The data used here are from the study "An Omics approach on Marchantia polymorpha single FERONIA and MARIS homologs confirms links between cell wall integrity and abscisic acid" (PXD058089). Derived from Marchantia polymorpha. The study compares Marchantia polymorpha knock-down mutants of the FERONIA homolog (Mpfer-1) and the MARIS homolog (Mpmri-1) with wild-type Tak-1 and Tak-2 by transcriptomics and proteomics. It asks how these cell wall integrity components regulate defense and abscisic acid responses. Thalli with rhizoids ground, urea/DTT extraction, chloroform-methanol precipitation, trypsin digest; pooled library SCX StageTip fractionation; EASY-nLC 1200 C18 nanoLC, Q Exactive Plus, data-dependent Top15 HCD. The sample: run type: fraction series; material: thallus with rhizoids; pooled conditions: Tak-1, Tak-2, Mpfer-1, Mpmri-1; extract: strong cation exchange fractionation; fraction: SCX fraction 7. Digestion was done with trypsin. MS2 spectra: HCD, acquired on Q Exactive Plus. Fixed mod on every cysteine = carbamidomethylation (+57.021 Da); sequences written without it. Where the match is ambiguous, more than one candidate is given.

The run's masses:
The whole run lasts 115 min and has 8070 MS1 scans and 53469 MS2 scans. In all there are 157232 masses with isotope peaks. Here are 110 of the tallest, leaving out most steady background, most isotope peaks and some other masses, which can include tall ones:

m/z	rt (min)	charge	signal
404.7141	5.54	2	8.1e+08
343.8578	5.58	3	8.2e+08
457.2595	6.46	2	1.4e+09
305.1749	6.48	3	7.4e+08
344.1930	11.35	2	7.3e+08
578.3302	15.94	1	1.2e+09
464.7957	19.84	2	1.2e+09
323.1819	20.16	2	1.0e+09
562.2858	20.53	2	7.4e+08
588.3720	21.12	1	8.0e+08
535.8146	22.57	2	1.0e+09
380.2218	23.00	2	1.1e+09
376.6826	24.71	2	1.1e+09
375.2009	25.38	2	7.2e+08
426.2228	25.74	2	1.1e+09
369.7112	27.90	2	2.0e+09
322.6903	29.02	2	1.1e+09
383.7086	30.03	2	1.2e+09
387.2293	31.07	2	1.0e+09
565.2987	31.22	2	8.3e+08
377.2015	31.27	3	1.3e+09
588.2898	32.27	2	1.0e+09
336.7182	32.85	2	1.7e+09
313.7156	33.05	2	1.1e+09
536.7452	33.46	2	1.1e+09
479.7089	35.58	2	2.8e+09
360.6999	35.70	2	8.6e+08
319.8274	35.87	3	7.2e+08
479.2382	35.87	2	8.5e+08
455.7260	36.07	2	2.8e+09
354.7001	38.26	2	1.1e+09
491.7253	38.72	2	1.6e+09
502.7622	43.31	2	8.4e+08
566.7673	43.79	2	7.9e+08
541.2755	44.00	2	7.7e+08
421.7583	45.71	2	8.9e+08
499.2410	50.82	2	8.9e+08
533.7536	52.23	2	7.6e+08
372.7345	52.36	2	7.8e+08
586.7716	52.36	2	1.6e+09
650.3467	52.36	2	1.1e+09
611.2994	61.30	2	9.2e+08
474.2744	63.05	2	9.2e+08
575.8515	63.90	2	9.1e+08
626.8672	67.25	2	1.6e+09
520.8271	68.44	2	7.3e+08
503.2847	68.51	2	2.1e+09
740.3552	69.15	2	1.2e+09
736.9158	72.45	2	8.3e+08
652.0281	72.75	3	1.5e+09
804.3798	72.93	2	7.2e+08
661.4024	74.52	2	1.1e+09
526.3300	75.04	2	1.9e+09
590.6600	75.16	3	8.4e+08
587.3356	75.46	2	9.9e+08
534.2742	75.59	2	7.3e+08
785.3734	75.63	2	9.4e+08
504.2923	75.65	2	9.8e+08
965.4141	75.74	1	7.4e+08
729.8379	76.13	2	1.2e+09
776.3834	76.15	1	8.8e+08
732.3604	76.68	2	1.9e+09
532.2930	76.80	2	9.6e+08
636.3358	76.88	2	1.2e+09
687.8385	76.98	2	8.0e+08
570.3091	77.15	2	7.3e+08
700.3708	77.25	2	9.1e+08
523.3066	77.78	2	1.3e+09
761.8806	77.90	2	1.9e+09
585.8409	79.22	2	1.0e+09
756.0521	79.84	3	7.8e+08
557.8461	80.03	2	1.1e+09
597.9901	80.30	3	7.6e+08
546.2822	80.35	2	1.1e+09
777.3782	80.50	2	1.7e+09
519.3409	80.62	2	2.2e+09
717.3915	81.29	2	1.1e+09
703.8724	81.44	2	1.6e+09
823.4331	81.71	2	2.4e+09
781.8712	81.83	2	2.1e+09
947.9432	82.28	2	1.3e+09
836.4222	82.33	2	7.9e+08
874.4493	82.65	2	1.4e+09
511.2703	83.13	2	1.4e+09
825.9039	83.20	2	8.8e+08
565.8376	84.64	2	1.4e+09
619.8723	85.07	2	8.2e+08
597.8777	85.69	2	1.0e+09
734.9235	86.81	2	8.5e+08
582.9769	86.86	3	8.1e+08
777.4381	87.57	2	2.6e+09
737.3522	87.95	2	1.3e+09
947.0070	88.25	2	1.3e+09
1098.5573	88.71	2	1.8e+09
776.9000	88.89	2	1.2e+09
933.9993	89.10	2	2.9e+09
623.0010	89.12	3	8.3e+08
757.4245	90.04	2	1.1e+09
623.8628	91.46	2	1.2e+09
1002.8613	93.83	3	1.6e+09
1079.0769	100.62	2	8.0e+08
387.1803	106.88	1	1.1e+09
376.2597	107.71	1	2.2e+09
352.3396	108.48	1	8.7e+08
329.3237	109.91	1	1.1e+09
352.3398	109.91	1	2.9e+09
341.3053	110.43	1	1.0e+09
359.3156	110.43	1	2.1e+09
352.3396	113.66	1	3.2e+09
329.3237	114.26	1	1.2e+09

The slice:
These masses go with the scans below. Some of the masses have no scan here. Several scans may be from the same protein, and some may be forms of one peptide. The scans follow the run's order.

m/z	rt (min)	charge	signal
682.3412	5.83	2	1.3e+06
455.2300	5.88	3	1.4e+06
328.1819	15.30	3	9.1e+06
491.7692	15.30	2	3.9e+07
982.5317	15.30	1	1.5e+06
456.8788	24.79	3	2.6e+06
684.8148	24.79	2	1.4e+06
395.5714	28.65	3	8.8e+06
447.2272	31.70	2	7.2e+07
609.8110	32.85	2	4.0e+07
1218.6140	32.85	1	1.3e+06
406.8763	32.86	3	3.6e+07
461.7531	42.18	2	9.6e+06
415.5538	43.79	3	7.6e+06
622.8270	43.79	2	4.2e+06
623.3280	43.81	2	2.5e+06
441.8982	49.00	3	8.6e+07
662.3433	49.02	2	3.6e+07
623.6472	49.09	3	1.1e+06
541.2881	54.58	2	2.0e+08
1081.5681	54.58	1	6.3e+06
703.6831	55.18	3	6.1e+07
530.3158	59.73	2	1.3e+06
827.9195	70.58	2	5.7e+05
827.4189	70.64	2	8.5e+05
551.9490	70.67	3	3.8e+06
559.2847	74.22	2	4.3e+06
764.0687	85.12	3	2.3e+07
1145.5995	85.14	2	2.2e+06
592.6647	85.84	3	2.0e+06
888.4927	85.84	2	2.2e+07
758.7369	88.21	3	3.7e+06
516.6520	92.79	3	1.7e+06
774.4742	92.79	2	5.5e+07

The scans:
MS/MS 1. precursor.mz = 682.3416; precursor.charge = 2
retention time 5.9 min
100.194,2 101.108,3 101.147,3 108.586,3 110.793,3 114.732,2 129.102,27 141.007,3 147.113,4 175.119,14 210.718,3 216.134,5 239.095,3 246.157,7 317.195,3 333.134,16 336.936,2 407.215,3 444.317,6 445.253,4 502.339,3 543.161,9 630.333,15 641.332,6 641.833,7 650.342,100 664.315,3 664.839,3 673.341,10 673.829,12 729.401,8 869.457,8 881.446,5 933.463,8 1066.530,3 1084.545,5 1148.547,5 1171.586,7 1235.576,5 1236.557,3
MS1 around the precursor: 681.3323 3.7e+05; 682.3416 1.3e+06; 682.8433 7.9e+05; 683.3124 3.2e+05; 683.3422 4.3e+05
Fragment assignments: precursor-CH4SO^2+ = 650.342 | y(6) = 630.333 | y(1) = 175.119 | precursor-NH3^2+ = 673.829 | precursor-H2O^2+ = 673.341 | y(9) = 933.463 | y(9)-CH4SO = 869.457 | y(7) = 729.401 | y(2) = 246.157 | y(12)-CH4SO = 1171.586 | y(11) = 1148.547 | b(2) = 216.134 | y(12) = 1235.576 | y(11)-CH4SO = 1084.545 | y(4) = 445.253 | y(3) = 317.195 | a(1) = 101.108
Top candidate: KSSQGM[Oxidation]VGQQAAR
Reliability: 0.99
Runners-up: nothing close

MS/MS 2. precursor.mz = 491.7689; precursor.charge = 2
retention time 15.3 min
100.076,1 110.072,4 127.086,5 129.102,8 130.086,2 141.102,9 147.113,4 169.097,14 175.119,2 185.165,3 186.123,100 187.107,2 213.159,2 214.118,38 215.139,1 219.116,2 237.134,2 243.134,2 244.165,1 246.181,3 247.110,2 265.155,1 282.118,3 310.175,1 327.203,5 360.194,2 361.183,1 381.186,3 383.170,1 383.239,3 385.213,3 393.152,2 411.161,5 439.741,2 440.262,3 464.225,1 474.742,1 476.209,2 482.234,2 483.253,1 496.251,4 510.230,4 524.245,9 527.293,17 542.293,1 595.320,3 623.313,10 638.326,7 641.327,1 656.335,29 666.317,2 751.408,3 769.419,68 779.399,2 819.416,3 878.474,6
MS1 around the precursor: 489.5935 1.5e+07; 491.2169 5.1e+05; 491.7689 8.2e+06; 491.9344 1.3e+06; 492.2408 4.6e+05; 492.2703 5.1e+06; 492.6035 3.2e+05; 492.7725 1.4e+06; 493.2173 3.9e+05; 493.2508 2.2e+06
Fragment assignments: a(2) = 186.123 | y(7) = 769.419 | b(2) = 214.118 | y(6) = 656.335 | y(5) = 527.293 | y(1)-H2O = 129.102 | y(6)-H2O = 638.326 | b(3) = 327.203 | ESGH internal = 411.161 | y(1) = 147.113 | immonium H = 110.072 | y(7)^2+ = 385.213 | y(4) = 440.262 | y(2) = 246.181 | y(7)-H2O = 751.408 | SGHV internal = 381.186 | y(3) = 383.239 | VI-CO internal = 185.165 | SGH internal = 282.118 | IE internal = 243.134 | HV internal = 237.134 | y(1)-NH3 = 130.086 | VI internal = 213.159 | IE-CO internal = 215.139 | b(3)-NH3 = 310.175 | precursor-NH3^2+ = 483.253
Top candidate: NVIESGHVK
Reliability: 0.99
Runners-up: nothing close

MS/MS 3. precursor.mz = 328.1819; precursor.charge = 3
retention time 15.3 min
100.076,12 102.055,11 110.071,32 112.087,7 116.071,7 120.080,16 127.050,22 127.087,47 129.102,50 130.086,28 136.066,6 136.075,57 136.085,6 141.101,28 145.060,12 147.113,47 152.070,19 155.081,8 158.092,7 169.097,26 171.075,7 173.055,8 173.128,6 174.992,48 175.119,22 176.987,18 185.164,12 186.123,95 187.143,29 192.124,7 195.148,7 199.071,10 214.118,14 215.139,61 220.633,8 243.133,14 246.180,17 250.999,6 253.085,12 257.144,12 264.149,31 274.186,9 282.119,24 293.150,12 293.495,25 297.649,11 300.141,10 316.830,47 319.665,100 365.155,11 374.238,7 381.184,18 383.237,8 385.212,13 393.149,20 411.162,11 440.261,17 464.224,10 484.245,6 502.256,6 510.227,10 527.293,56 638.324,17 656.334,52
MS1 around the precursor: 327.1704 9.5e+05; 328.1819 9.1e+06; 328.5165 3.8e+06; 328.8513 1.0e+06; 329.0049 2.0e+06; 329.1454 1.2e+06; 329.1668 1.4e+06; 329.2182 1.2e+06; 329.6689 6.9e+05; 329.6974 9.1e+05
Same neutral mass as scan 2, in a different charge state and at about the same time. Recurring here: that scan's b(2), y(1), y(2), y(3), y(4), y(5), y(6) and y(7)^2+.
Fragment assignments: y(6)-H2O^2+ = 319.665 | a(2) = 186.123 | y(5) = 527.293 | y(6) = 656.334 | y(1)-H2O = 129.102 | y(1) = 147.113 | immonium H = 110.071 | y(5)^2+ = 264.149 | y(1)-NH3 = 130.086 | SGH internal = 282.119 | SGHV internal = 381.184 | y(6)-H2O = 638.324 | y(4) = 440.261 | y(2) = 246.180 | b(2) = 214.118 | y(7)^2+ = 385.212 | y(7)^3+ = 257.144 | ESGH internal = 411.162 | immonium E = 102.055 | y(4)^2+ = 220.633 | y(3) = 383.237 | y(3)^2+ = 192.124
Top candidate: NVIESGHVK
Reliability: 0.99
Runners-up: nothing close

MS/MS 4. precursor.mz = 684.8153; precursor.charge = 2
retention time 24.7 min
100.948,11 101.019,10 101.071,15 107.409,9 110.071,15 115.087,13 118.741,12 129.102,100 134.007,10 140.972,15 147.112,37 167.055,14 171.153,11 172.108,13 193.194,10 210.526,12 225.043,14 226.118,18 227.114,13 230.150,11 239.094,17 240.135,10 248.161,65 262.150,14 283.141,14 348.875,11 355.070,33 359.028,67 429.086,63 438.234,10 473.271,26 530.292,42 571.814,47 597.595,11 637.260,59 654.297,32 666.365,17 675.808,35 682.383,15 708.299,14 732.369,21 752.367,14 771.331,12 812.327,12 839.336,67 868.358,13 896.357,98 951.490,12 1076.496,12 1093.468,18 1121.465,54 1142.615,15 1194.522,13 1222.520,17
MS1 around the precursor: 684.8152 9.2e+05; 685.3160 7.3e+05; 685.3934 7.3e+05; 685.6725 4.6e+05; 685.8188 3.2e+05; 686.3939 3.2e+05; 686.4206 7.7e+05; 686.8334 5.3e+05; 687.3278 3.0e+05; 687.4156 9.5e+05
Fragment assignments: y(1)-H2O = 129.102 | b(8) = 896.357 | b(7) = 839.336 | y(2) = 248.161 | b(5) = 637.260 | b(10) = 1121.465 | y(5) = 530.292 | y(1) = 147.112 | precursor-H2O^2+ = 675.808 | y(4) = 473.271 | y(7) = 732.369 | a(10) = 1093.468 | PQ internal = 226.118 | b(11) = 1222.520 | immonium Q = 101.071 | b(6) = 708.299 | GPQ internal = 283.141 | b(2)-NH3 = 227.114 | a(11) = 1194.522 | a(8) = 868.358 | y(2)-H2O = 230.150
Top candidate: SRDYDAMGPQTK
Reliability: 0.99
Runners-up: nothing close

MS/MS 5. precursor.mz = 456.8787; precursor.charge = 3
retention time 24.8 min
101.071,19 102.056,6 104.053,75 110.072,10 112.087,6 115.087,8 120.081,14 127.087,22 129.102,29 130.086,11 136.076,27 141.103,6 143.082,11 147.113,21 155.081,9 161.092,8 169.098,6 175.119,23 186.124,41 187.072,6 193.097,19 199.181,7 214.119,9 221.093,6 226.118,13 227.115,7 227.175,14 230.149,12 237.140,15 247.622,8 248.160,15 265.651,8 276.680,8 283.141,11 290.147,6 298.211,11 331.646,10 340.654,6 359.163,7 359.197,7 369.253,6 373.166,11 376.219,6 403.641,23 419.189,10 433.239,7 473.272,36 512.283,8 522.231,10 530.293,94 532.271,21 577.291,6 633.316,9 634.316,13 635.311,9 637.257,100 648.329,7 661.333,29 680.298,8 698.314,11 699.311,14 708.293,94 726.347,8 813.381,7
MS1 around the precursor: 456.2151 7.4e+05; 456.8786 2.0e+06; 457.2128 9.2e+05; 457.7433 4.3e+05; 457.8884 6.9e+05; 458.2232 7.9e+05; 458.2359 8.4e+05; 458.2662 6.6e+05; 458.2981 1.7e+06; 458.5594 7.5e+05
The same neutral mass as scan 4, in a different charge state and at about the same time. Recurring here: scan 4's b(5), b(6), y(1), y(2), y(4) and y(5).
Fragment assignments: b(5) = 637.257 | y(5) = 530.293 | b(6) = 708.293 | immonium M = 104.053 | y(4) = 473.272 | y(1)-H2O = 129.102 | y(6) = 661.333 | immonium Y = 136.076 | GP-CO internal = 127.087 | y(1) = 147.113 | immonium Q = 101.071 | y(2) = 248.160 | y(4)^2+ = 237.140 | PQ internal = 226.118 | y(2)-H2O = 230.149 | y(1)-NH3 = 130.086 | GPQ internal = 283.141 | b(4) = 522.231 | GP internal = 155.081 | y(5)^2+ = 265.651 | y(5)-H2O = 512.283 | a(6) = 680.298 | b(3) = 359.163 | b(2)-NH3 = 227.115 | DA internal = 187.072 | y(3) = 376.219 | immonium R-NH3 = 112.087
Top candidate: SRDYDAMGPQTK
Reliability: 0.99
Runners-up: nothing close

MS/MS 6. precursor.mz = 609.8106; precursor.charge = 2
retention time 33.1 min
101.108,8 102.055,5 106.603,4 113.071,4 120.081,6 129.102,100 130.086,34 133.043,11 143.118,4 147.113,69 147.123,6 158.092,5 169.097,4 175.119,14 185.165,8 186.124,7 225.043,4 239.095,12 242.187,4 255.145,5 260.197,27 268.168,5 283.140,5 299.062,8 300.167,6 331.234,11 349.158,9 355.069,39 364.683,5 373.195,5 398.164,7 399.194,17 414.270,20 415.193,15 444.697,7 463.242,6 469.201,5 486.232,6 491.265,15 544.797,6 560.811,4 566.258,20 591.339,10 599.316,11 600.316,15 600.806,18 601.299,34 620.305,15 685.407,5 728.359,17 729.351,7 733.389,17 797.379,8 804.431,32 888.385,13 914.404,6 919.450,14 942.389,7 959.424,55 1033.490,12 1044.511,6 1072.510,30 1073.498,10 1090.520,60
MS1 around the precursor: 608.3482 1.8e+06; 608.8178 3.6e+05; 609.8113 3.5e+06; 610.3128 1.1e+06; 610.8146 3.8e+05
Fragment assignments: y(1)-H2O = 129.102 | y(1) = 147.113 | y(10) = 1090.520 | b(9) = 959.424 | y(1)-NH3 = 130.086 | precursor-NH3^2+ = 601.299 | y(7) = 804.431 | b(10) = 1072.510 | y(2) = 260.197 | precursor-H2O^2+ = 600.806 | y(6) = 733.389 | b(7) = 728.359 | b(4) = 415.193 | y(5) = 620.305 | y(4) = 491.265 | y(8) = 919.450 | b(8) = 888.385 | y(9) = 1033.490 | y(3) = 331.234 | immonium C(cam) = 133.043 | b(6) = 599.316 | y(10)-NH3 = 1073.498 | a(1) = 101.108 | b(4)-NH3 = 398.164 | b(8)^2+ = 444.697 | b(2) = 186.124 | a(10) = 1044.511 | b(3) = 300.167 | b(5) = 486.232 | b(7)^2+ = 364.683 | immonium E = 102.055 | b(5)-NH3 = 469.201 | b(3)-NH3 = 283.140 | b(2)-NH3 = 169.097 | y(2)-H2O = 242.187
Top candidate: KGNDALECAIK
Reliability: 0.99
Runners-up: nothing close

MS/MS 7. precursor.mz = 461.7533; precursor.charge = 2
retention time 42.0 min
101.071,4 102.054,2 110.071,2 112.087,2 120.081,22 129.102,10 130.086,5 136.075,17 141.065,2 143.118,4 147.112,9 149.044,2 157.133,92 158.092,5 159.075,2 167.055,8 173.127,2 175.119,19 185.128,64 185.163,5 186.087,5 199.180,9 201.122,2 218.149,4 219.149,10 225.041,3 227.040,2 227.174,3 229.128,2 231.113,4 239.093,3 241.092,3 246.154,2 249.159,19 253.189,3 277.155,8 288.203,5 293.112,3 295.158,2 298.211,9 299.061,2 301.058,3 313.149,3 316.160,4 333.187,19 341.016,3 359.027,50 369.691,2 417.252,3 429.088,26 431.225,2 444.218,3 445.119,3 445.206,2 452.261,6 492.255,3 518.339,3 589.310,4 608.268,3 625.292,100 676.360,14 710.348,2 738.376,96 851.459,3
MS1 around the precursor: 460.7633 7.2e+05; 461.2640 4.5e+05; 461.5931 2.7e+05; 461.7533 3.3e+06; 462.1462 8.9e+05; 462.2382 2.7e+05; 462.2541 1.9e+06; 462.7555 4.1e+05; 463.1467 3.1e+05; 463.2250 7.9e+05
Fragment assignments: y(5) = 625.292 | y(6) = 738.376 | a(2) = 157.133 | b(2) = 185.128 | y(1) = 175.119 | y(3) = 333.187 | LY-CO internal = 249.159 | immonium Y = 136.075 | LL-CO internal = 199.180 | b(3) = 298.211 | LY internal = 277.155 | y(1)-NH3 = 158.092 | y(3)-NH3 = 316.160 | y(5)-NH3 = 608.268 | y(4)-H2O = 444.218 | LL internal = 227.174 | y(5)^2+ = 313.149 | YE internal = 293.112 | y(7) = 851.459 | y(2) = 246.154 | y(2)-NH3 = 229.128 | immonium E = 102.054 | SA-H2O internal = 141.065 | y(6)^2+ = 369.691 | y(4)-NH3 = 445.206 | immonium R-NH3 = 112.087 | SA internal = 159.075
Top candidate: ALLYESAR
Reliability: 0.99
Runners-up: nothing close

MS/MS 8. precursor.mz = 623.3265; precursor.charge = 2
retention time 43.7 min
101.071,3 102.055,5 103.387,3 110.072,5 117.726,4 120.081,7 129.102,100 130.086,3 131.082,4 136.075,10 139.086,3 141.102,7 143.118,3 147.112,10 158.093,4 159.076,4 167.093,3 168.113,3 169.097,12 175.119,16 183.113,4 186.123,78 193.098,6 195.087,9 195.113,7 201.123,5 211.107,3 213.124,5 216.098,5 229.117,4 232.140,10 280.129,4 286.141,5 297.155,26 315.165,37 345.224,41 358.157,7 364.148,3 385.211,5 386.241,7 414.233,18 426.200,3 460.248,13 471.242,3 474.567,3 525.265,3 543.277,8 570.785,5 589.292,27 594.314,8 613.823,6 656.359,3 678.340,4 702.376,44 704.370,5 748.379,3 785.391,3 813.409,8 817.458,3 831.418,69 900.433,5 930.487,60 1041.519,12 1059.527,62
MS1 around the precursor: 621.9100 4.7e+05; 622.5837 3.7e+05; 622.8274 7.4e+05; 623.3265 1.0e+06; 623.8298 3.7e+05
Fragment assignments: b(2) = 186.123 | y(7) = 831.418 | y(9) = 1059.527 | y(8) = 930.487 | y(6) = 702.376 | y(3) = 345.224 | b(3) = 315.165 | y(5) = 589.292 | b(3)-H2O = 297.155 | b(4) = 414.233 | y(1) = 175.119 | y(4) = 460.248 | b(2)-NH3 = 169.097 | y(9)-H2O = 1041.519 | y(2) = 232.140 | y(10)^2+ = 594.314 | y(7)-H2O = 813.409 | b(5) = 543.277 | a(4) = 386.241 | EVE internal = 358.157 | precursor-H2O^2+ = 613.823 | y(5)-H2O^2+ = 286.141 | immonium E = 102.055 | EV-CO internal = 201.123 | b(8) = 900.433 | EV internal = 229.117 | y(1)-NH3 = 158.093 | b(6) = 656.359 | EV-H2O internal = 211.107 | b(2)-H2O = 168.113 | b(5)-H2O = 525.265 | EVEI internal = 471.242
Top candidate: GKEVEIEDIGR selected as M+1
Reliability: 0.99
Runners-up: nothing close

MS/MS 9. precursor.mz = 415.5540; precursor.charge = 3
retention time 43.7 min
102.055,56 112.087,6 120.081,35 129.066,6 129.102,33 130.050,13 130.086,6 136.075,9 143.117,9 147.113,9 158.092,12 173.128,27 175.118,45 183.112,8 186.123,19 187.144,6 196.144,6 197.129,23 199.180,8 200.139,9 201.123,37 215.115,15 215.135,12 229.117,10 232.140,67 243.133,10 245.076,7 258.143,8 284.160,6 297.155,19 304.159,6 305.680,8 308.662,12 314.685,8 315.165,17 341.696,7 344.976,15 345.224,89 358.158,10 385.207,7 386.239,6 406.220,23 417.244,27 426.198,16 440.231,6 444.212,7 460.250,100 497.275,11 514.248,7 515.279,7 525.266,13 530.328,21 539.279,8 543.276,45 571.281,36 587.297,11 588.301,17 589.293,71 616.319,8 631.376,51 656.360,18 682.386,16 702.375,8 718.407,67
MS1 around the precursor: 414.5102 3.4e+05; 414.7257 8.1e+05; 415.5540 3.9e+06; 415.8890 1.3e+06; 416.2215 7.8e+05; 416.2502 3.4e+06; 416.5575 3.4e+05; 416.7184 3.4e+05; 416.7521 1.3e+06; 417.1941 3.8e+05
Fragment assignments: y(4) = 460.250 | y(3) = 345.224 | y(5) = 589.293 | y(2) = 232.140 | immonium E = 102.055 | b(5) = 543.276 | y(1) = 175.118 | EV-CO internal = 201.123 | y(5)-H2O = 571.281 | b(2) = 186.123 | b(3)-H2O = 297.155 | b(6) = 656.360 | b(3) = 315.165 | y(2)-NH3 = 215.115 | b(5)-H2O = 525.266 | y(1)-NH3 = 158.092 | EV internal = 229.117 | EI internal = 243.133 | EVE internal = 358.158 | KE internal = 258.143 | y(6) = 702.375 | a(5) = 515.279 | ED internal = 245.076 | immonium R-NH3 = 112.087
Top candidate: GKEVEIEDIGR
Reliability: 0.99
Runners-up: nothing close

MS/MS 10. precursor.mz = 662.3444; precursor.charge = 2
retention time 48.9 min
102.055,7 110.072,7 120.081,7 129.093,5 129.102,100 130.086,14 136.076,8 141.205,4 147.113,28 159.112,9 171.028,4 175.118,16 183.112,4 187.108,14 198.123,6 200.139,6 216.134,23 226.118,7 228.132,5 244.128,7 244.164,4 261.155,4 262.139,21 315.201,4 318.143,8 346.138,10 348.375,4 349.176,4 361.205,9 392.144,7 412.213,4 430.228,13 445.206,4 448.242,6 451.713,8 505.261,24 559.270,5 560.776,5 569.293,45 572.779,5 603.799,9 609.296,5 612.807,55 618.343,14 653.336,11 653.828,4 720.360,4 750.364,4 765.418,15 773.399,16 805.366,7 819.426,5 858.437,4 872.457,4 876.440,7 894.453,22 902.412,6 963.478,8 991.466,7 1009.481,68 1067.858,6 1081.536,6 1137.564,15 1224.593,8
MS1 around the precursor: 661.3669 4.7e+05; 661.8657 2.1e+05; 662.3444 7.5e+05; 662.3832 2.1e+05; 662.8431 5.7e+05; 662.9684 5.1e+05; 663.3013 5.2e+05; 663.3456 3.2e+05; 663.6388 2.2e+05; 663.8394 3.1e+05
Fragment assignments: y(1)-H2O = 129.102 | y(9) = 1009.481 | y(11)^2+ = 612.807 | y(10)^2+ = 569.293 | y(1) = 147.113 | y(5) = 505.261 | SK internal = 216.134 | y(8) = 894.453 | y(2) = 262.139 | y(7) = 765.418 | y(10) = 1137.564 | y(6) = 618.343 | y(1)-NH3 = 130.086 | b(2) = 187.108 | b(4) = 430.228 | precursor-H2O^2+ = 653.336 | y(3) = 361.205 | y(11)-H2O^2+ = 603.799 | a(2) = 159.112 | y(11) = 1224.593 | b(9) = 963.478 | y(9)-H2O = 991.466 | y(2)-H2O = 244.128 | b(8) = 876.440 | immonium F = 120.081 | DEF internal = 392.144 | immonium E = 102.055 | y(4) = 448.242 | SK-H2O internal = 198.123 | b(7) = 819.426 | y(10)-NH3^2+ = 560.776 | b(5) = 559.270 | b(3) = 315.201 | b(8)-H2O = 858.437 | precursor-NH3^2+ = 653.828 | b(4)-H2O = 412.213
Top candidate: VSKDEFLGSVDK
Reliability: 0.99
Runners-up: nothing close

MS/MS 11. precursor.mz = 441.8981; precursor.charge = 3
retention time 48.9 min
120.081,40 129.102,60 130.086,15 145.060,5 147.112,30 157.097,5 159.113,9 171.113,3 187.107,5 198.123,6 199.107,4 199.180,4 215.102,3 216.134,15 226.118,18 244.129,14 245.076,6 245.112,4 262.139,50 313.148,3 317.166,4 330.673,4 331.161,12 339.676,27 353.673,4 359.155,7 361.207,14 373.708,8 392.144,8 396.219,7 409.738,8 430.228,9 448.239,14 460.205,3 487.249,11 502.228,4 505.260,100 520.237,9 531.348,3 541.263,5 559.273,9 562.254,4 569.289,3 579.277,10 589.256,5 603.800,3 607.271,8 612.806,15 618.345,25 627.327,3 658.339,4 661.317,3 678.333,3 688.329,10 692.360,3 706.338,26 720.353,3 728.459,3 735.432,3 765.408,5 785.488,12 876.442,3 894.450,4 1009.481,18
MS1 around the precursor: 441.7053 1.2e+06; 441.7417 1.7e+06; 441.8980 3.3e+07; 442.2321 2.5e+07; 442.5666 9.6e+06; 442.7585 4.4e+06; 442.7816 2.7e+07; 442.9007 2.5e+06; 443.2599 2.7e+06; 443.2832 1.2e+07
The same neutral mass as scan 10, in a different charge state and at about the same time. Recurring here: scan 10's y(4), y(5), y(6), y(7), y(8), y(9), y(10)^2+ and y(11)^2+.
Fragment assignments: y(5) = 505.260 | y(1)-H2O = 129.102 | y(2) = 262.139 | immonium F = 120.081 | y(1) = 147.112 | b(6) = 706.338 | y(6) = 618.345 | y(9) = 1009.481 | SK internal = 216.134 | y(1)-NH3 = 130.086 | y(11)^2+ = 612.806 | y(2)-H2O = 244.129 | y(4) = 448.239 | y(3) = 361.207 | SKD internal = 331.161 | y(5)-H2O = 487.249 | b(6)-H2O = 688.329 | b(5) = 559.273 | a(2) = 159.113 | KDEF internal = 520.237 | b(4) = 430.228 | DEF internal = 392.144 | GSVD internal = 359.155 | DE internal = 245.076 | SK-H2O internal = 198.123 | b(2) = 187.107 | GS internal = 145.060 | y(7) = 765.408 | b(5)-H2O = 541.263 | y(2)-NH3 = 245.112 | y(8) = 894.450 | b(6)^2+ = 353.673 | y(10)^2+ = 569.289 | VD internal = 215.102 | y(11)-H2O^2+ = 603.800 | LG internal = 171.113 | b(8) = 876.442 | SKD-H2O internal = 313.148 | SKDE internal = 460.205
Top candidate: VSKDEFLGSVDK
Reliability: 0.99
Runners-up: nothing close

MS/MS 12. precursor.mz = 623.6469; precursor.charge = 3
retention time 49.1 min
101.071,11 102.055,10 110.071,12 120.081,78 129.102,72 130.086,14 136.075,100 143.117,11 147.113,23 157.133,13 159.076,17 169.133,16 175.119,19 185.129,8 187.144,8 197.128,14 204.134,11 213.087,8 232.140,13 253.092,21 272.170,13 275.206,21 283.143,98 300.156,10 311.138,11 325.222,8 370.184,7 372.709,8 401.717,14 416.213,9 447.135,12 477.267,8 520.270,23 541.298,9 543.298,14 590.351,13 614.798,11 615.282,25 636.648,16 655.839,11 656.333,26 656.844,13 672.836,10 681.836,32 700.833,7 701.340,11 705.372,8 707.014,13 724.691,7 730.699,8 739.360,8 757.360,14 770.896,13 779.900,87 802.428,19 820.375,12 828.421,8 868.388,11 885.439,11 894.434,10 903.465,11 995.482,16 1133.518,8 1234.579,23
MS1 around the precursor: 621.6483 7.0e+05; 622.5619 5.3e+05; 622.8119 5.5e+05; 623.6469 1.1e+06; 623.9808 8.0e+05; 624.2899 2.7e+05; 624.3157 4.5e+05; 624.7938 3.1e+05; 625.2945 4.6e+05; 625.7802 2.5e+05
Fragment assignments: immonium Y = 136.075 | a(2) = 283.143 | y(14)^2+ = 779.900 | immonium F = 120.081 | y(1)-H2O = 129.102 | y(12)^2+ = 681.836 | y(1) = 147.113 | y(14)^3+ = 520.270 | y(11) = 1234.579 | y(2) = 275.206 | y(7) = 802.428 | PV-CO internal = 169.133 | y(1)-NH3 = 130.086 | y(7)^2+ = 401.717 | PV internal = 197.128 | y(5) = 590.351 | y(14)-H2O^2+ = 770.896 | y(8) = 903.465 | b(2) = 311.138 | y(12)-H2O^2+ = 672.836 | PVKTD internal = 541.298 | PD internal = 213.087 | y(4) = 477.267 | PVK internal = 325.222 | y(6) = 705.372 | y(10) = 1133.518
Top candidate: FYPVKTDDTPDISDKK
Reliability: 0.99
Runners-up: nothing close

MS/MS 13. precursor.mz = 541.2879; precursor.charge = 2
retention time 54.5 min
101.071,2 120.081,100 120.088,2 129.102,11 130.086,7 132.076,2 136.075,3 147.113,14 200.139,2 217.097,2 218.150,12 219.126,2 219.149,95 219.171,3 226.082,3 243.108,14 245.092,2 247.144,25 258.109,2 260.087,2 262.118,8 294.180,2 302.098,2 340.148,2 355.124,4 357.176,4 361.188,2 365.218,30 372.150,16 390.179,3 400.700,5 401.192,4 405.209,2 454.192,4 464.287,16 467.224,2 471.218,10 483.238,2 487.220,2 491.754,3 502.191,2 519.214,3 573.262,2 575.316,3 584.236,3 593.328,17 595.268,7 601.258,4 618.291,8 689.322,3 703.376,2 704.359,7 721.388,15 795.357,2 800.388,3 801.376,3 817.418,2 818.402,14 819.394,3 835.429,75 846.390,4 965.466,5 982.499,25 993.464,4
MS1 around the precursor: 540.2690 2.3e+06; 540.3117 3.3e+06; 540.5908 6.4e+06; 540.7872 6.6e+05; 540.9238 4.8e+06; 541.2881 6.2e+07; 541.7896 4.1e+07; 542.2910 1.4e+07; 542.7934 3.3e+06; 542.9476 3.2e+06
Fragment assignments: immonium F = 120.081 | a(2) = 219.149 | y(7) = 835.429 | y(3) = 365.218 | b(2) = 247.144 | y(8) = 982.499 | y(5) = 593.328 | NQE internal = 372.150 | y(4) = 464.287 | y(6) = 721.388 | y(1) = 147.113 | NQ internal = 243.108 | y(7)-NH3 = 818.402 | y(2) = 218.150 | y(1)-H2O = 129.102 | NQEV internal = 471.218 | FN internal = 262.118 | b(5) = 618.291 | y(6)-NH3 = 704.359 | y(1)-NH3 = 130.086 | y(8)-NH3 = 965.466 | QEV internal = 357.176 | b(5)-NH3 = 601.258 | y(8)^2+ = 491.754 | y(5)-H2O = 575.316 | FNQ internal = 390.179 | b(3) = 361.188 | y(6)-H2O = 703.376 | y(8)-NH3^2+ = 483.238 | QE internal = 258.109 | immonium Q = 101.071 | y(2)-H2O = 200.139 | y(7)-H2O = 817.418
Top candidate: VFNQEVFAK
Reliability: 0.99
Runners-up: nothing close

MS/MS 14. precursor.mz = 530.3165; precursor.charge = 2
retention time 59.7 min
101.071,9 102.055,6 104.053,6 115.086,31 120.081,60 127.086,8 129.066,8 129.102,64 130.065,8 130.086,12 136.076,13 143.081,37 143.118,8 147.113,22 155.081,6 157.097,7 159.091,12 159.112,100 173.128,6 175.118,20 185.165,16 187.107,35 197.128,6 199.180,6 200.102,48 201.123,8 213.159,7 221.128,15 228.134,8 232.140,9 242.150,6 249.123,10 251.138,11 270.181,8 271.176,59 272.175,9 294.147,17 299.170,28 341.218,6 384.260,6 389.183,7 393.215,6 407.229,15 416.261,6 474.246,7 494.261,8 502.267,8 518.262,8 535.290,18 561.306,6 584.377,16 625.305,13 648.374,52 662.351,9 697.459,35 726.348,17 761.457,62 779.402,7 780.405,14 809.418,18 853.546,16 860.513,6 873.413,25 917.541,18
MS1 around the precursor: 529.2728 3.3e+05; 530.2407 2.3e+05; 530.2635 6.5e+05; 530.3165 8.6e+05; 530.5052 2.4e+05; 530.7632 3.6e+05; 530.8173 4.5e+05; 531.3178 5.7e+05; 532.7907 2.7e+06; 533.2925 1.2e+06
Fragment assignments: y(1)-H2O = 129.102 | y(6) = 761.457 | a(4) = 271.176 | y(5) = 648.374 | b(3) = 200.102 | b(2) = 143.081 | y(6)-CH4SO = 697.459 | a(2) = 115.086 | b(4) = 299.170 | y(1) = 147.113 | y(8) = 917.541 | y(4) = 535.290 | y(5)-CH4SO = 584.377 | y(8)-CH4SO = 853.546 | y(3) = 407.229 | y(1)-NH3 = 130.086 | immonium Q = 101.071 | GVI internal = 270.181 | y(4)-NH3 = 518.262 | AGV internal = 228.134 | ILQM[Oxidation] internal = 502.267 | LQM[Oxidation] internal = 389.183 | AGVI internal = 341.218 | immonium M = 104.053
Top candidate: AAGVILQM[Oxidation]IK
Reliability: 0.98
Runners-up: nothing close
Likely also present: SVFTMTVM[Oxidation]K (2+, m/z 530.26): b(2) = 187.107 | y(2) = 294.147 | y(3) = 393.215 | y(4) = 494.261 | y(5) = 625.305 | y(6) = 726.348 | y(7) = 873.413

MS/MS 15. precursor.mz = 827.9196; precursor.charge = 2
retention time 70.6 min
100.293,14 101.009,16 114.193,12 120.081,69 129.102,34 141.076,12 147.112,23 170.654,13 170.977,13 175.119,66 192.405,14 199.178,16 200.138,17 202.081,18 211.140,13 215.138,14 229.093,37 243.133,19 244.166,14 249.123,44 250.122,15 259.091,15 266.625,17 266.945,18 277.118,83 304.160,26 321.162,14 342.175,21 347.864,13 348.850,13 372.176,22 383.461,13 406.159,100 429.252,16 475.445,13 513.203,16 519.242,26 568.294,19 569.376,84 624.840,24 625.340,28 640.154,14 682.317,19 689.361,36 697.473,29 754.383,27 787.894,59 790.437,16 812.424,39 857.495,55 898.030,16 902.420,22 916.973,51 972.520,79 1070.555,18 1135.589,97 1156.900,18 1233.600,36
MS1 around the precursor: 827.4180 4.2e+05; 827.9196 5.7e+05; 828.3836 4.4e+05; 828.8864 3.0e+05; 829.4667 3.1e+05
Fragment assignments: b(3) = 406.159 | y(9) = 1135.589 | y(5) = 569.376 | b(2) = 277.118 | y(8) = 972.520 | immonium F = 120.081 | y(1) = 175.119 | y(7) = 857.495 | a(2) = 249.123 | y(11)^2+ = 689.361 | y(6) = 697.473 | y(10)^2+ isotope = 625.340 | b(4) = 519.242 | y(10)^2+ = 624.840 | EEL internal = 372.176 | b(5) = 682.317 | y(9)^2+ = 568.294 | EL internal = 243.133 | y(7)^2+ = 429.252 | EE internal = 259.091 | EL-CO internal = 215.138
Top candidate: FEELYDCKPAIIR selected as M+1
Reliability: 0.99
Runners-up: nothing close

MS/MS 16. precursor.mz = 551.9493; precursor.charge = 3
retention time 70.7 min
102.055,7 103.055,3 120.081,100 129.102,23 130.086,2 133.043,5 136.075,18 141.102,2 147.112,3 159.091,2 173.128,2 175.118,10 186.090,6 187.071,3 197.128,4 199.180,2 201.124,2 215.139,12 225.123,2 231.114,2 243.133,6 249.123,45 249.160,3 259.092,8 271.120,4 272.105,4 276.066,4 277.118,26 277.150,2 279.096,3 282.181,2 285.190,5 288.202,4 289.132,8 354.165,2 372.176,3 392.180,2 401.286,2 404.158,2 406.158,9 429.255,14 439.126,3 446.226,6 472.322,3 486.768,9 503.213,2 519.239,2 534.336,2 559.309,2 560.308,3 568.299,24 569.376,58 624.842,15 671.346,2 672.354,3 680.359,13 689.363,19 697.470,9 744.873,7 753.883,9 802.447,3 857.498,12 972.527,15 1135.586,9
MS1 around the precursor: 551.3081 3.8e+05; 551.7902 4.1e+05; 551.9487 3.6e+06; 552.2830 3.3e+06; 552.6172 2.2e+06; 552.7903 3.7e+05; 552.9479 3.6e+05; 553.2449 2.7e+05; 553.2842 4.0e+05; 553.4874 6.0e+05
Fragment assignments: immonium F = 120.081 | y(5) = 569.376 | a(2) = 249.123 | b(2) = 277.118 | y(9)^2+ = 568.299 | y(11)^2+ = 689.363 | immonium Y = 136.075 | y(10)^2+ = 624.842 | y(8) = 972.527 | y(7)^2+ = 429.255 | y(11)-H2O^2+ = 680.359 | EL-CO internal = 215.139 | y(7) = 857.498 | y(1) = 175.118 | y(12)^2+ = 753.883 | y(8)^2+ = 486.768 | y(9) = 1135.586 | y(6) = 697.470 | b(3) = 406.158 | EE internal = 259.092 | CK internal = 289.132 | y(12)-H2O^2+ = 744.873 | immonium E = 102.055 | EL internal = 243.133 | immonium C(cam) = 133.043 | y(5)^2+ = 285.190 | DC internal = 276.066 | y(2) = 288.202 | YDC internal = 439.126 | EEL internal = 372.176 | y(4) = 472.322 | YD internal = 279.096 | LYD internal = 392.180 | EL-H2O internal = 225.123 | y(3) = 401.286 | PAI internal = 282.181 | DCK internal = 404.158 | EEL-H2O internal = 354.165 | b(4) = 519.239
Top candidate: FEELYDCKPAIIR
Reliability: 0.99
Runners-up: nothing close

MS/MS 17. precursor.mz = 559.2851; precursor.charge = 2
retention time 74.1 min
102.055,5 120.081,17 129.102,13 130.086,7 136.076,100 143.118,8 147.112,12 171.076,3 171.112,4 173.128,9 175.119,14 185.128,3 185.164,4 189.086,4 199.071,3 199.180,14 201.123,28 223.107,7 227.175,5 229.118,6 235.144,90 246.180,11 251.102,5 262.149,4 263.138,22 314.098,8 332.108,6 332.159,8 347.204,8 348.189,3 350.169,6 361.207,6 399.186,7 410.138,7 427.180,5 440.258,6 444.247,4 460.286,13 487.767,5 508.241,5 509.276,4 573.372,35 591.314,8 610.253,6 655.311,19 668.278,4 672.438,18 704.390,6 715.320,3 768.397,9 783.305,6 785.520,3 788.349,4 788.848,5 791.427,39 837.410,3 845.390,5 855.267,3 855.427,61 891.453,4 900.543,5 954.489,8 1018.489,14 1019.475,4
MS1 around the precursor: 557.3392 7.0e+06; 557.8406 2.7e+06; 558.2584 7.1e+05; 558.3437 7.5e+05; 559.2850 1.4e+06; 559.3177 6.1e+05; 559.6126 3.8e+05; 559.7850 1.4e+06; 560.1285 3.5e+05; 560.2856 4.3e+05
Fragment assignments: immonium Y = 136.076 | a(2) = 235.144 | y(7) = 855.427 | y(7)-CH4SO = 791.427 | SL internal = 201.123 | b(2) = 263.138 | y(5) = 655.311 | immonium F = 120.081 | y(8) = 1018.489 | y(1)-H2O = 129.102 | y(1) = 147.112 | y(2) = 246.180 | y(6) = 768.397 | SL-CO internal = 173.128 | b(3)-H2O = 332.159 | y(5)-CH4SO = 591.314 | y(8)-CH4SO = 954.489 | FM[Oxidation]D internal = 410.138 | y(1)-NH3 = 130.086 | YS-CO internal = 223.107 | y(3) = 361.207 | b(3) = 350.169 | y(4) = 508.241 | YS internal = 251.102 | y(4)-CH4SO = 444.247 | y(7)-H2O = 837.410 | SLF internal = 348.189
Top candidate: VYSLFM[Oxidation]DVK
Reliability: 0.99
Runners-up: nothing close

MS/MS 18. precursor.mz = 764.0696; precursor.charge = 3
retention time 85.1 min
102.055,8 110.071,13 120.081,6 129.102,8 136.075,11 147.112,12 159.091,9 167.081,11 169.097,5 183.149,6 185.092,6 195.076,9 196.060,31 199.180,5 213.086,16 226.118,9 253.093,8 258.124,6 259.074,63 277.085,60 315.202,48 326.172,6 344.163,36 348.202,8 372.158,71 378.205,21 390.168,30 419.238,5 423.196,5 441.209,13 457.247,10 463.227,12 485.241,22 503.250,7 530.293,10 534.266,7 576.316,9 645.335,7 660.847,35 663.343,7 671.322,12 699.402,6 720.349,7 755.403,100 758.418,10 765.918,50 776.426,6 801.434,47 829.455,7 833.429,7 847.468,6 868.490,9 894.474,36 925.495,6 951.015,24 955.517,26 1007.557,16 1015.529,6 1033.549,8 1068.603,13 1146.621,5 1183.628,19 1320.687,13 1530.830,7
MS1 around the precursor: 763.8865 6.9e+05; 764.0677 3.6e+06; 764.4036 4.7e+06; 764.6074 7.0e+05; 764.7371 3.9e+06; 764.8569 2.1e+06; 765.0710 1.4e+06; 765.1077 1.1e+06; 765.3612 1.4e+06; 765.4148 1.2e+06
Fragment assignments: y(7) = 755.403 | b(3)-H2O = 372.158 | b(2)-H2O = 259.074 | b(2) = 277.085 | y(14)^2+ = 765.918 | y(3) = 315.202 | y(15)^2+ = 801.434 | y(16)^2+ = 894.474 | y(12)^2+ = 660.847 | b(3) = 390.168 | y(9) = 955.517 | y(17)^2+ = 951.015 | b(4)-H2O = 485.241 | y(7)^2+ = 378.205 | y(11) = 1183.628 | y(18)^2+ = 1007.557 | b(2)-CH4SO = 213.086 | PQSQ internal = 441.209 | y(12) = 1320.687 | immonium H = 110.071 | y(10) = 1068.603 | y(1) = 147.112 | PIHD internal = 463.227 | b(5)-H2O = 671.322 | y(5) = 530.293 | y(8) = 868.490 | PQ internal = 226.118 | PIHDI internal = 576.316 | immonium W = 159.091 | a(1) = 102.055 | y(1)-H2O = 129.102 | PIH internal = 348.202 | HD internal = 253.093 | PIHDIS internal = 663.343 | y(14) = 1530.830 | b(4) = 503.250 | WA internal = 258.124 | b(3)-CH4SO = 326.172 | APIH internal = 419.238 | AP internal = 169.097
Top candidate: EM[Oxidation]ILWAPIHDISIPQSQPAK
Reliability: 0.99
Runners-up: nothing close

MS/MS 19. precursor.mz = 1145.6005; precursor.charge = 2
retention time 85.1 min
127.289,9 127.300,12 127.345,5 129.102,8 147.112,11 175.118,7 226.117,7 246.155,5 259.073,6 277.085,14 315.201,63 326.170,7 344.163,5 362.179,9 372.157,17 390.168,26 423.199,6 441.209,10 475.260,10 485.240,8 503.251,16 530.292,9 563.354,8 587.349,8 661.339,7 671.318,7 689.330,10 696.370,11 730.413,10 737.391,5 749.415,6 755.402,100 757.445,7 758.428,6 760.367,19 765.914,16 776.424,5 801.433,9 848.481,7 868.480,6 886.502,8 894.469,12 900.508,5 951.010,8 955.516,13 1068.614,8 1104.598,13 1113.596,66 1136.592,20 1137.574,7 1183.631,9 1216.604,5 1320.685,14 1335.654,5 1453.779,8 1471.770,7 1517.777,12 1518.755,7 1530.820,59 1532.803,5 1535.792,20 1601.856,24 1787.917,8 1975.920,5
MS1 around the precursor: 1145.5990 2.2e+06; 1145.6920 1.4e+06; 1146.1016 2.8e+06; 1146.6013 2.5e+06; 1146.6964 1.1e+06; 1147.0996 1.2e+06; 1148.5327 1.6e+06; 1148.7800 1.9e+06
Same neutral mass as scan 18, at another charge and at about the same time. Shared peaks include scan 18's y(9), y(11), y(12), y(14), y(14)^2+, y(15)^2+, y(16)^2+ and y(17)^2+.
Fragment assignments: y(7) = 755.402 | precursor-CH4SO^2+ = 1113.596 | y(3) = 315.201 | y(14) = 1530.820 | b(3) = 390.168 | y(15) = 1601.856 | b(13) = 1535.792 | precursor-H2O^2+ = 1136.592 | b(6) = 760.367 | b(3)-H2O = 372.157 | b(4) = 503.251 | y(14)^2+ = 765.914 | y(12) = 1320.685 | b(2) = 277.085 | y(9) = 955.516 | b(13)-H2O = 1517.777 | y(16)^2+ = 894.469 | b(6)-CH4SO = 696.370 | y(1) = 147.112 | PQSQ internal = 441.209 | b(5) = 689.330 | a(4) = 475.260 | y(11) = 1183.631 | y(15)^2+ = 801.433 | y(5) = 530.292 | y(1)-H2O = 129.102 | y(17)^2+ = 951.010 | b(4)-H2O = 485.240 | a(5) = 661.339 | PQ internal = 226.117 | b(3)-CH4SO = 326.170 | b(5)-H2O = 671.318 | y(8) = 868.480 | b(2)-H2O = 259.073 | y(7)-H2O = 737.391
Top candidate: EM[Oxidation]ILWAPIHDISIPQSQPAK
Reliability: 0.99
Runners-up: nothing close

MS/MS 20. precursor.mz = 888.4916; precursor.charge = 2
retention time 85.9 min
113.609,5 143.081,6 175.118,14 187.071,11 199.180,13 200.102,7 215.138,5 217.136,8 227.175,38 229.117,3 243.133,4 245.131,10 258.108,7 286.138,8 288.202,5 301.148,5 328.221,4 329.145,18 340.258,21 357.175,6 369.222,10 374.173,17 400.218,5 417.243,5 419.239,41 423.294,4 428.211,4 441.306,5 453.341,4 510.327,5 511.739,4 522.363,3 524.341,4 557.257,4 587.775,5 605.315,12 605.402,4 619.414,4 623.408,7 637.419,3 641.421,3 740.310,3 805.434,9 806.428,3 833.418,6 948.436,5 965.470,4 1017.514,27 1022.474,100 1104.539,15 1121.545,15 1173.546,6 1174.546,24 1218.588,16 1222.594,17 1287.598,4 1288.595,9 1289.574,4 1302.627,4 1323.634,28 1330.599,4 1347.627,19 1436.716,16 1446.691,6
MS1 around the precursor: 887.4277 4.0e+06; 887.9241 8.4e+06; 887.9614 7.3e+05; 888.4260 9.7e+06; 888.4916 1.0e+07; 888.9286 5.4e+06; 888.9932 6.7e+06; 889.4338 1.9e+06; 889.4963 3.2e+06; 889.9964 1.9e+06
Fragment assignments: y(8) = 1022.474 | b(2) = 227.175 | y(11) = 1323.634 | b(3) = 340.258 | y(10) = 1222.594 | y(12) = 1436.716 | y(9) = 1121.545 | y(1) = 175.118 | a(2) = 199.180 | y(2) = 288.202 | y(3)-NH3 = 400.218 | LIIT internal = 441.306 | IT internal = 215.138 | y(3) = 417.243 | IIT internal = 328.221 | EI internal = 243.133 | b(4) = 453.341 | y(8)^2+ = 511.739
Top candidate: LLIITTVPYSEEEIR
Reliability: 0.99
Runners-up: nothing close
Likely also present: AAGEVENSPDSLWPFR (2+, m/z 887.93): b(2) = 143.081 | b(3) = 200.102 | b(4) = 329.145 | y(3) = 419.239 | b(5) = 428.211 | b(6) = 557.257 | y(4) = 605.315 | y(6) = 805.434 | y(8) = 1017.514 | y(9) = 1104.539 | y(10) = 1218.588 | y(11) = 1347.627 | y(12) = 1446.691

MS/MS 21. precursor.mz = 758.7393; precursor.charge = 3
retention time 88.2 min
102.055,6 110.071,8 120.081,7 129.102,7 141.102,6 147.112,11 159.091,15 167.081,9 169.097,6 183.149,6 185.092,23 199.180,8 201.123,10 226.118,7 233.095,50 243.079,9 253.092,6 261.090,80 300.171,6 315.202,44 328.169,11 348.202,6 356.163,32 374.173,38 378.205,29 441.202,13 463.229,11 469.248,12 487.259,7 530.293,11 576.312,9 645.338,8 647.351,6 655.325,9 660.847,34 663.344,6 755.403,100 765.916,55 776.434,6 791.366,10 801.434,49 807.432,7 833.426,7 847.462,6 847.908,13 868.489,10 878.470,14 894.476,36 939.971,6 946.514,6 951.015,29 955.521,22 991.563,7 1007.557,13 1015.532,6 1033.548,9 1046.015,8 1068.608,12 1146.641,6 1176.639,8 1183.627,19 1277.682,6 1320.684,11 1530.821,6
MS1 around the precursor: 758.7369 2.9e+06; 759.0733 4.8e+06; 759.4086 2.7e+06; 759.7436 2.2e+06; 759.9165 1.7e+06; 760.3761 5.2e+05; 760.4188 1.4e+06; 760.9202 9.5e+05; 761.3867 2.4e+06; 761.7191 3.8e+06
Compared with scan 19, this peptide measures about 15.99 Da lighter. The peaks in common include scan 19's y(9), y(11), y(12), y(14), y(14)^2+, y(15)^2+, y(16)^2+ and y(17)^2+. Moved by the same mass: that scan's b(2) to 261.090, b(3) to 374.173, b(4) to 487.259.
Fragment assignments: y(7) = 755.403 | b(2) = 261.090 | y(14)^2+ = 765.916 | a(2) = 233.095 | y(15)^2+ = 801.434 | y(3) = 315.202 | b(3) = 374.173 | y(16)^2+ = 894.476 | y(12)^2+ = 660.847 | b(3)-H2O = 356.163 | y(17)^2+ = 951.015 | y(7)^2+ = 378.205 | y(9) = 955.521 | y(11) = 1183.627 | immonium W = 159.091 | y(18)^2+ = 1007.557 | b(4)-H2O = 469.248 | y(10) = 1068.608 | y(1) = 147.112 | y(5) = 530.293 | PIHD internal = 463.229 | y(12) = 1320.684 | y(2)-NH3 = 201.123 | y(8) = 868.489 | b(2)-H2O = 243.079 | b(5)-H2O = 655.325 | PIHDI internal = 576.312 | immonium H = 110.071 | b(4) = 487.259 | PQ internal = 226.118 | y(1)-H2O = 129.102 | LW internal = 300.171 | PIH internal = 348.202 | PIHDIS internal = 663.344 | a(1) = 102.055 | AP-CO internal = 141.102 | y(14) = 1530.821 | HD internal = 253.092 | AP internal = 169.097
Top candidate: EMILWAPIHDISIPQSQPAK
Reliability: 0.99
Runners-up: nothing close

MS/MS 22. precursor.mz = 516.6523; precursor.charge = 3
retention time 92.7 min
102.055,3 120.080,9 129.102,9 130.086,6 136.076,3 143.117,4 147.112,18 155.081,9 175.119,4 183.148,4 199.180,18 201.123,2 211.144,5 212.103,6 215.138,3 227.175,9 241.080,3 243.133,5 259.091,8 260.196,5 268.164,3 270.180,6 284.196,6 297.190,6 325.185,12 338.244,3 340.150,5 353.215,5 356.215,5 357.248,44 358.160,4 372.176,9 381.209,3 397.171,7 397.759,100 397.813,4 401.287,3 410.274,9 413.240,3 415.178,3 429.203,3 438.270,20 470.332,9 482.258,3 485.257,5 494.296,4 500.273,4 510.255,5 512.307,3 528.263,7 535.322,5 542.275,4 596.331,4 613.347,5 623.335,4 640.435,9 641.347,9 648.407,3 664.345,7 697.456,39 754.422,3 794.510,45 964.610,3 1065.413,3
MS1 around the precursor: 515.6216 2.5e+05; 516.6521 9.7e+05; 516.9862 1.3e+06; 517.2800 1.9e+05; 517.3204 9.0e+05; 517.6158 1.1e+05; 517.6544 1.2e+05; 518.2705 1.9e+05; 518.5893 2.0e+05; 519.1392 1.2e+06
Fragment assignments: y(8)^2+ = 397.759 | y(8) = 794.510 | y(3) = 357.248 | y(7) = 697.456 | PGGLL internal = 438.270 | y(1) = 147.112 | a(2) = 199.180 | GLPG internal = 325.185 | PG internal = 155.081 | LEE internal = 372.176 | b(6) = 641.347 | b(2) = 227.175 | y(4) = 470.332 | y(6) = 640.435 | y(1)-H2O = 129.102 | EE internal = 259.091 | PGG internal = 212.103 | VGL internal = 270.180 | GLL internal = 284.196 | y(1)-NH3 = 130.086 | LE internal = 243.133 | b(4) = 485.257 | LP internal = 211.144 | y(2) = 260.196 | b(3) = 356.215 | EEV-H2O internal = 340.150 | PGGLLP internal = 535.322 | LP-CO internal = 183.148 | b(6)-H2O = 623.335 | EEV internal = 358.160 | EE-H2O internal = 241.080 | LE-CO internal = 215.138 | b(7) = 754.422 | immonium E = 102.055 | y(10) = 964.610 | GLP internal = 268.164 | EEVG internal = 415.178
Top candidate: LLEEVGLPGGLLPLK
Reliability: 0.99
Runners-up: nothing close

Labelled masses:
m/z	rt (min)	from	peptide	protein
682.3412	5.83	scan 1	KSSQGM[Oxidation]VGQQAAR	RuvB-like helicase (A0A176W6I0)
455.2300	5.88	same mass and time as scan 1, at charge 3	KSSQGM[Oxidation]VGQQAAR	RuvB-like helicase (A0A176W6I0)
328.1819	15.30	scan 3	NVIESGHVK	DUF538 family protein (A0A176VHA3)
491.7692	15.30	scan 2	NVIESGHVK	DUF538 family protein (A0A176VHA3)
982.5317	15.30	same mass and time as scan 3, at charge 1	NVIESGHVK	DUF538 family protein (A0A176VHA3)
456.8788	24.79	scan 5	SRDYDAMGPQTK	RuvB-like helicase (A0A176W6I0)
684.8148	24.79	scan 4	SRDYDAMGPQTK	RuvB-like helicase (A0A176W6I0)
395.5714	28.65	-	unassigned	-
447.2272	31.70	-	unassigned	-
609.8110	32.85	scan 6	KGNDALECAIK	DUF538 family protein (A0A176VHA3)
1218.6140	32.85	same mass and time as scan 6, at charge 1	KGNDALECAIK	DUF538 family protein (A0A176VHA3)
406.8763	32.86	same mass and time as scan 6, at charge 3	KGNDALECAIK	DUF538 family protein (A0A176VHA3)
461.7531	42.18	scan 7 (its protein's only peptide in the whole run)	ALLYESAR	RING-type domain-containing protein (A0A2R6X1K1) (rests on one peptide)
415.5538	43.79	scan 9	GKEVEIEDIGR	RuvB-like helicase (A0A176W6I0)
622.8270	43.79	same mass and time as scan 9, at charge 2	GKEVEIEDIGR	RuvB-like helicase (A0A176W6I0)
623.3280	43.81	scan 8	GKEVEIEDIGR selected as M+1	RuvB-like helicase (A0A176W6I0)
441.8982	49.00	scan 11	VSKDEFLGSVDK	EF-hand domain-containing protein (A0AAF6BKG3)
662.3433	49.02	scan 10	VSKDEFLGSVDK	EF-hand domain-containing protein (A0AAF6BKG3)
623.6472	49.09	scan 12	FYPVKTDDTPDISDKK	Uncharacterized protein (A0AAF6BBN8)
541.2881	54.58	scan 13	VFNQEVFAK	DUF538 family protein (A0A176VHA3)
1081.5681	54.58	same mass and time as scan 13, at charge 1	VFNQEVFAK	DUF538 family protein (A0A176VHA3)
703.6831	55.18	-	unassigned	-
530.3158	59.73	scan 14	AAGVILQM[Oxidation]IK	RuvB-like helicase (A0A176W6I0)
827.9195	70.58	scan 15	FEELYDCKPAIIR selected as M+1	EF-hand domain-containing protein (A0AAF6BKG3)
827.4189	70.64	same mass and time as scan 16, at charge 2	FEELYDCKPAIIR	EF-hand domain-containing protein (A0AAF6BKG3)
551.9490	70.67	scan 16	FEELYDCKPAIIR	EF-hand domain-containing protein (A0AAF6BKG3)
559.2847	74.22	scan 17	VYSLFM[Oxidation]DVK	RuvB-like helicase (A0A176W6I0)
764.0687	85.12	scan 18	EM[Oxidation]ILWAPIHDISIPQSQPAK	DUF538 family protein (A0A176VHA3)
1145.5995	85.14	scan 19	EM[Oxidation]ILWAPIHDISIPQSQPAK	DUF538 family protein (A0A176VHA3)
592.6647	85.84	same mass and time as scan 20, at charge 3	LLIITTVPYSEEEIR	RuvB-like helicase (A0A176W6I0)
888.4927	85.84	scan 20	LLIITTVPYSEEEIR	RuvB-like helicase (A0A176W6I0)
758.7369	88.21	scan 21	EMILWAPIHDISIPQSQPAK	DUF538 family protein (A0A176VHA3)
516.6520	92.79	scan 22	LLEEVGLPGGLLPLK	DUF538 family protein (A0A176VHA3)
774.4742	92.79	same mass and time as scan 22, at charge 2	LLEEVGLPGGLLPLK	DUF538 family protein (A0A176VHA3)

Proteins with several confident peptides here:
- Scans 1, 4, 5, 8, 9, 14, 17 and 20: 6 peptides of RuvB-like helicase (AXG93_1617s1250, A0A176W6I0). These scans cover residues 37-49, 51-60, 209-220, 351-365 and 415-434 of its 464 residues.
- Scans 2, 3, 6, 13, 18, 19, 21 and 22: 5 peptides of DUF538 family protein (AXG93_411s1170, A0A176VHA3). These scans cover residues 159-193, 242-261 and 273-281 of its 283 residues.
- Scans 10, 11, 15 and 16: 2 peptides of EF-hand domain-containing protein (Mp_5g20600, A0AAF6BKG3). These scans cover residues 52-64 and 117-128 of its 175 residues.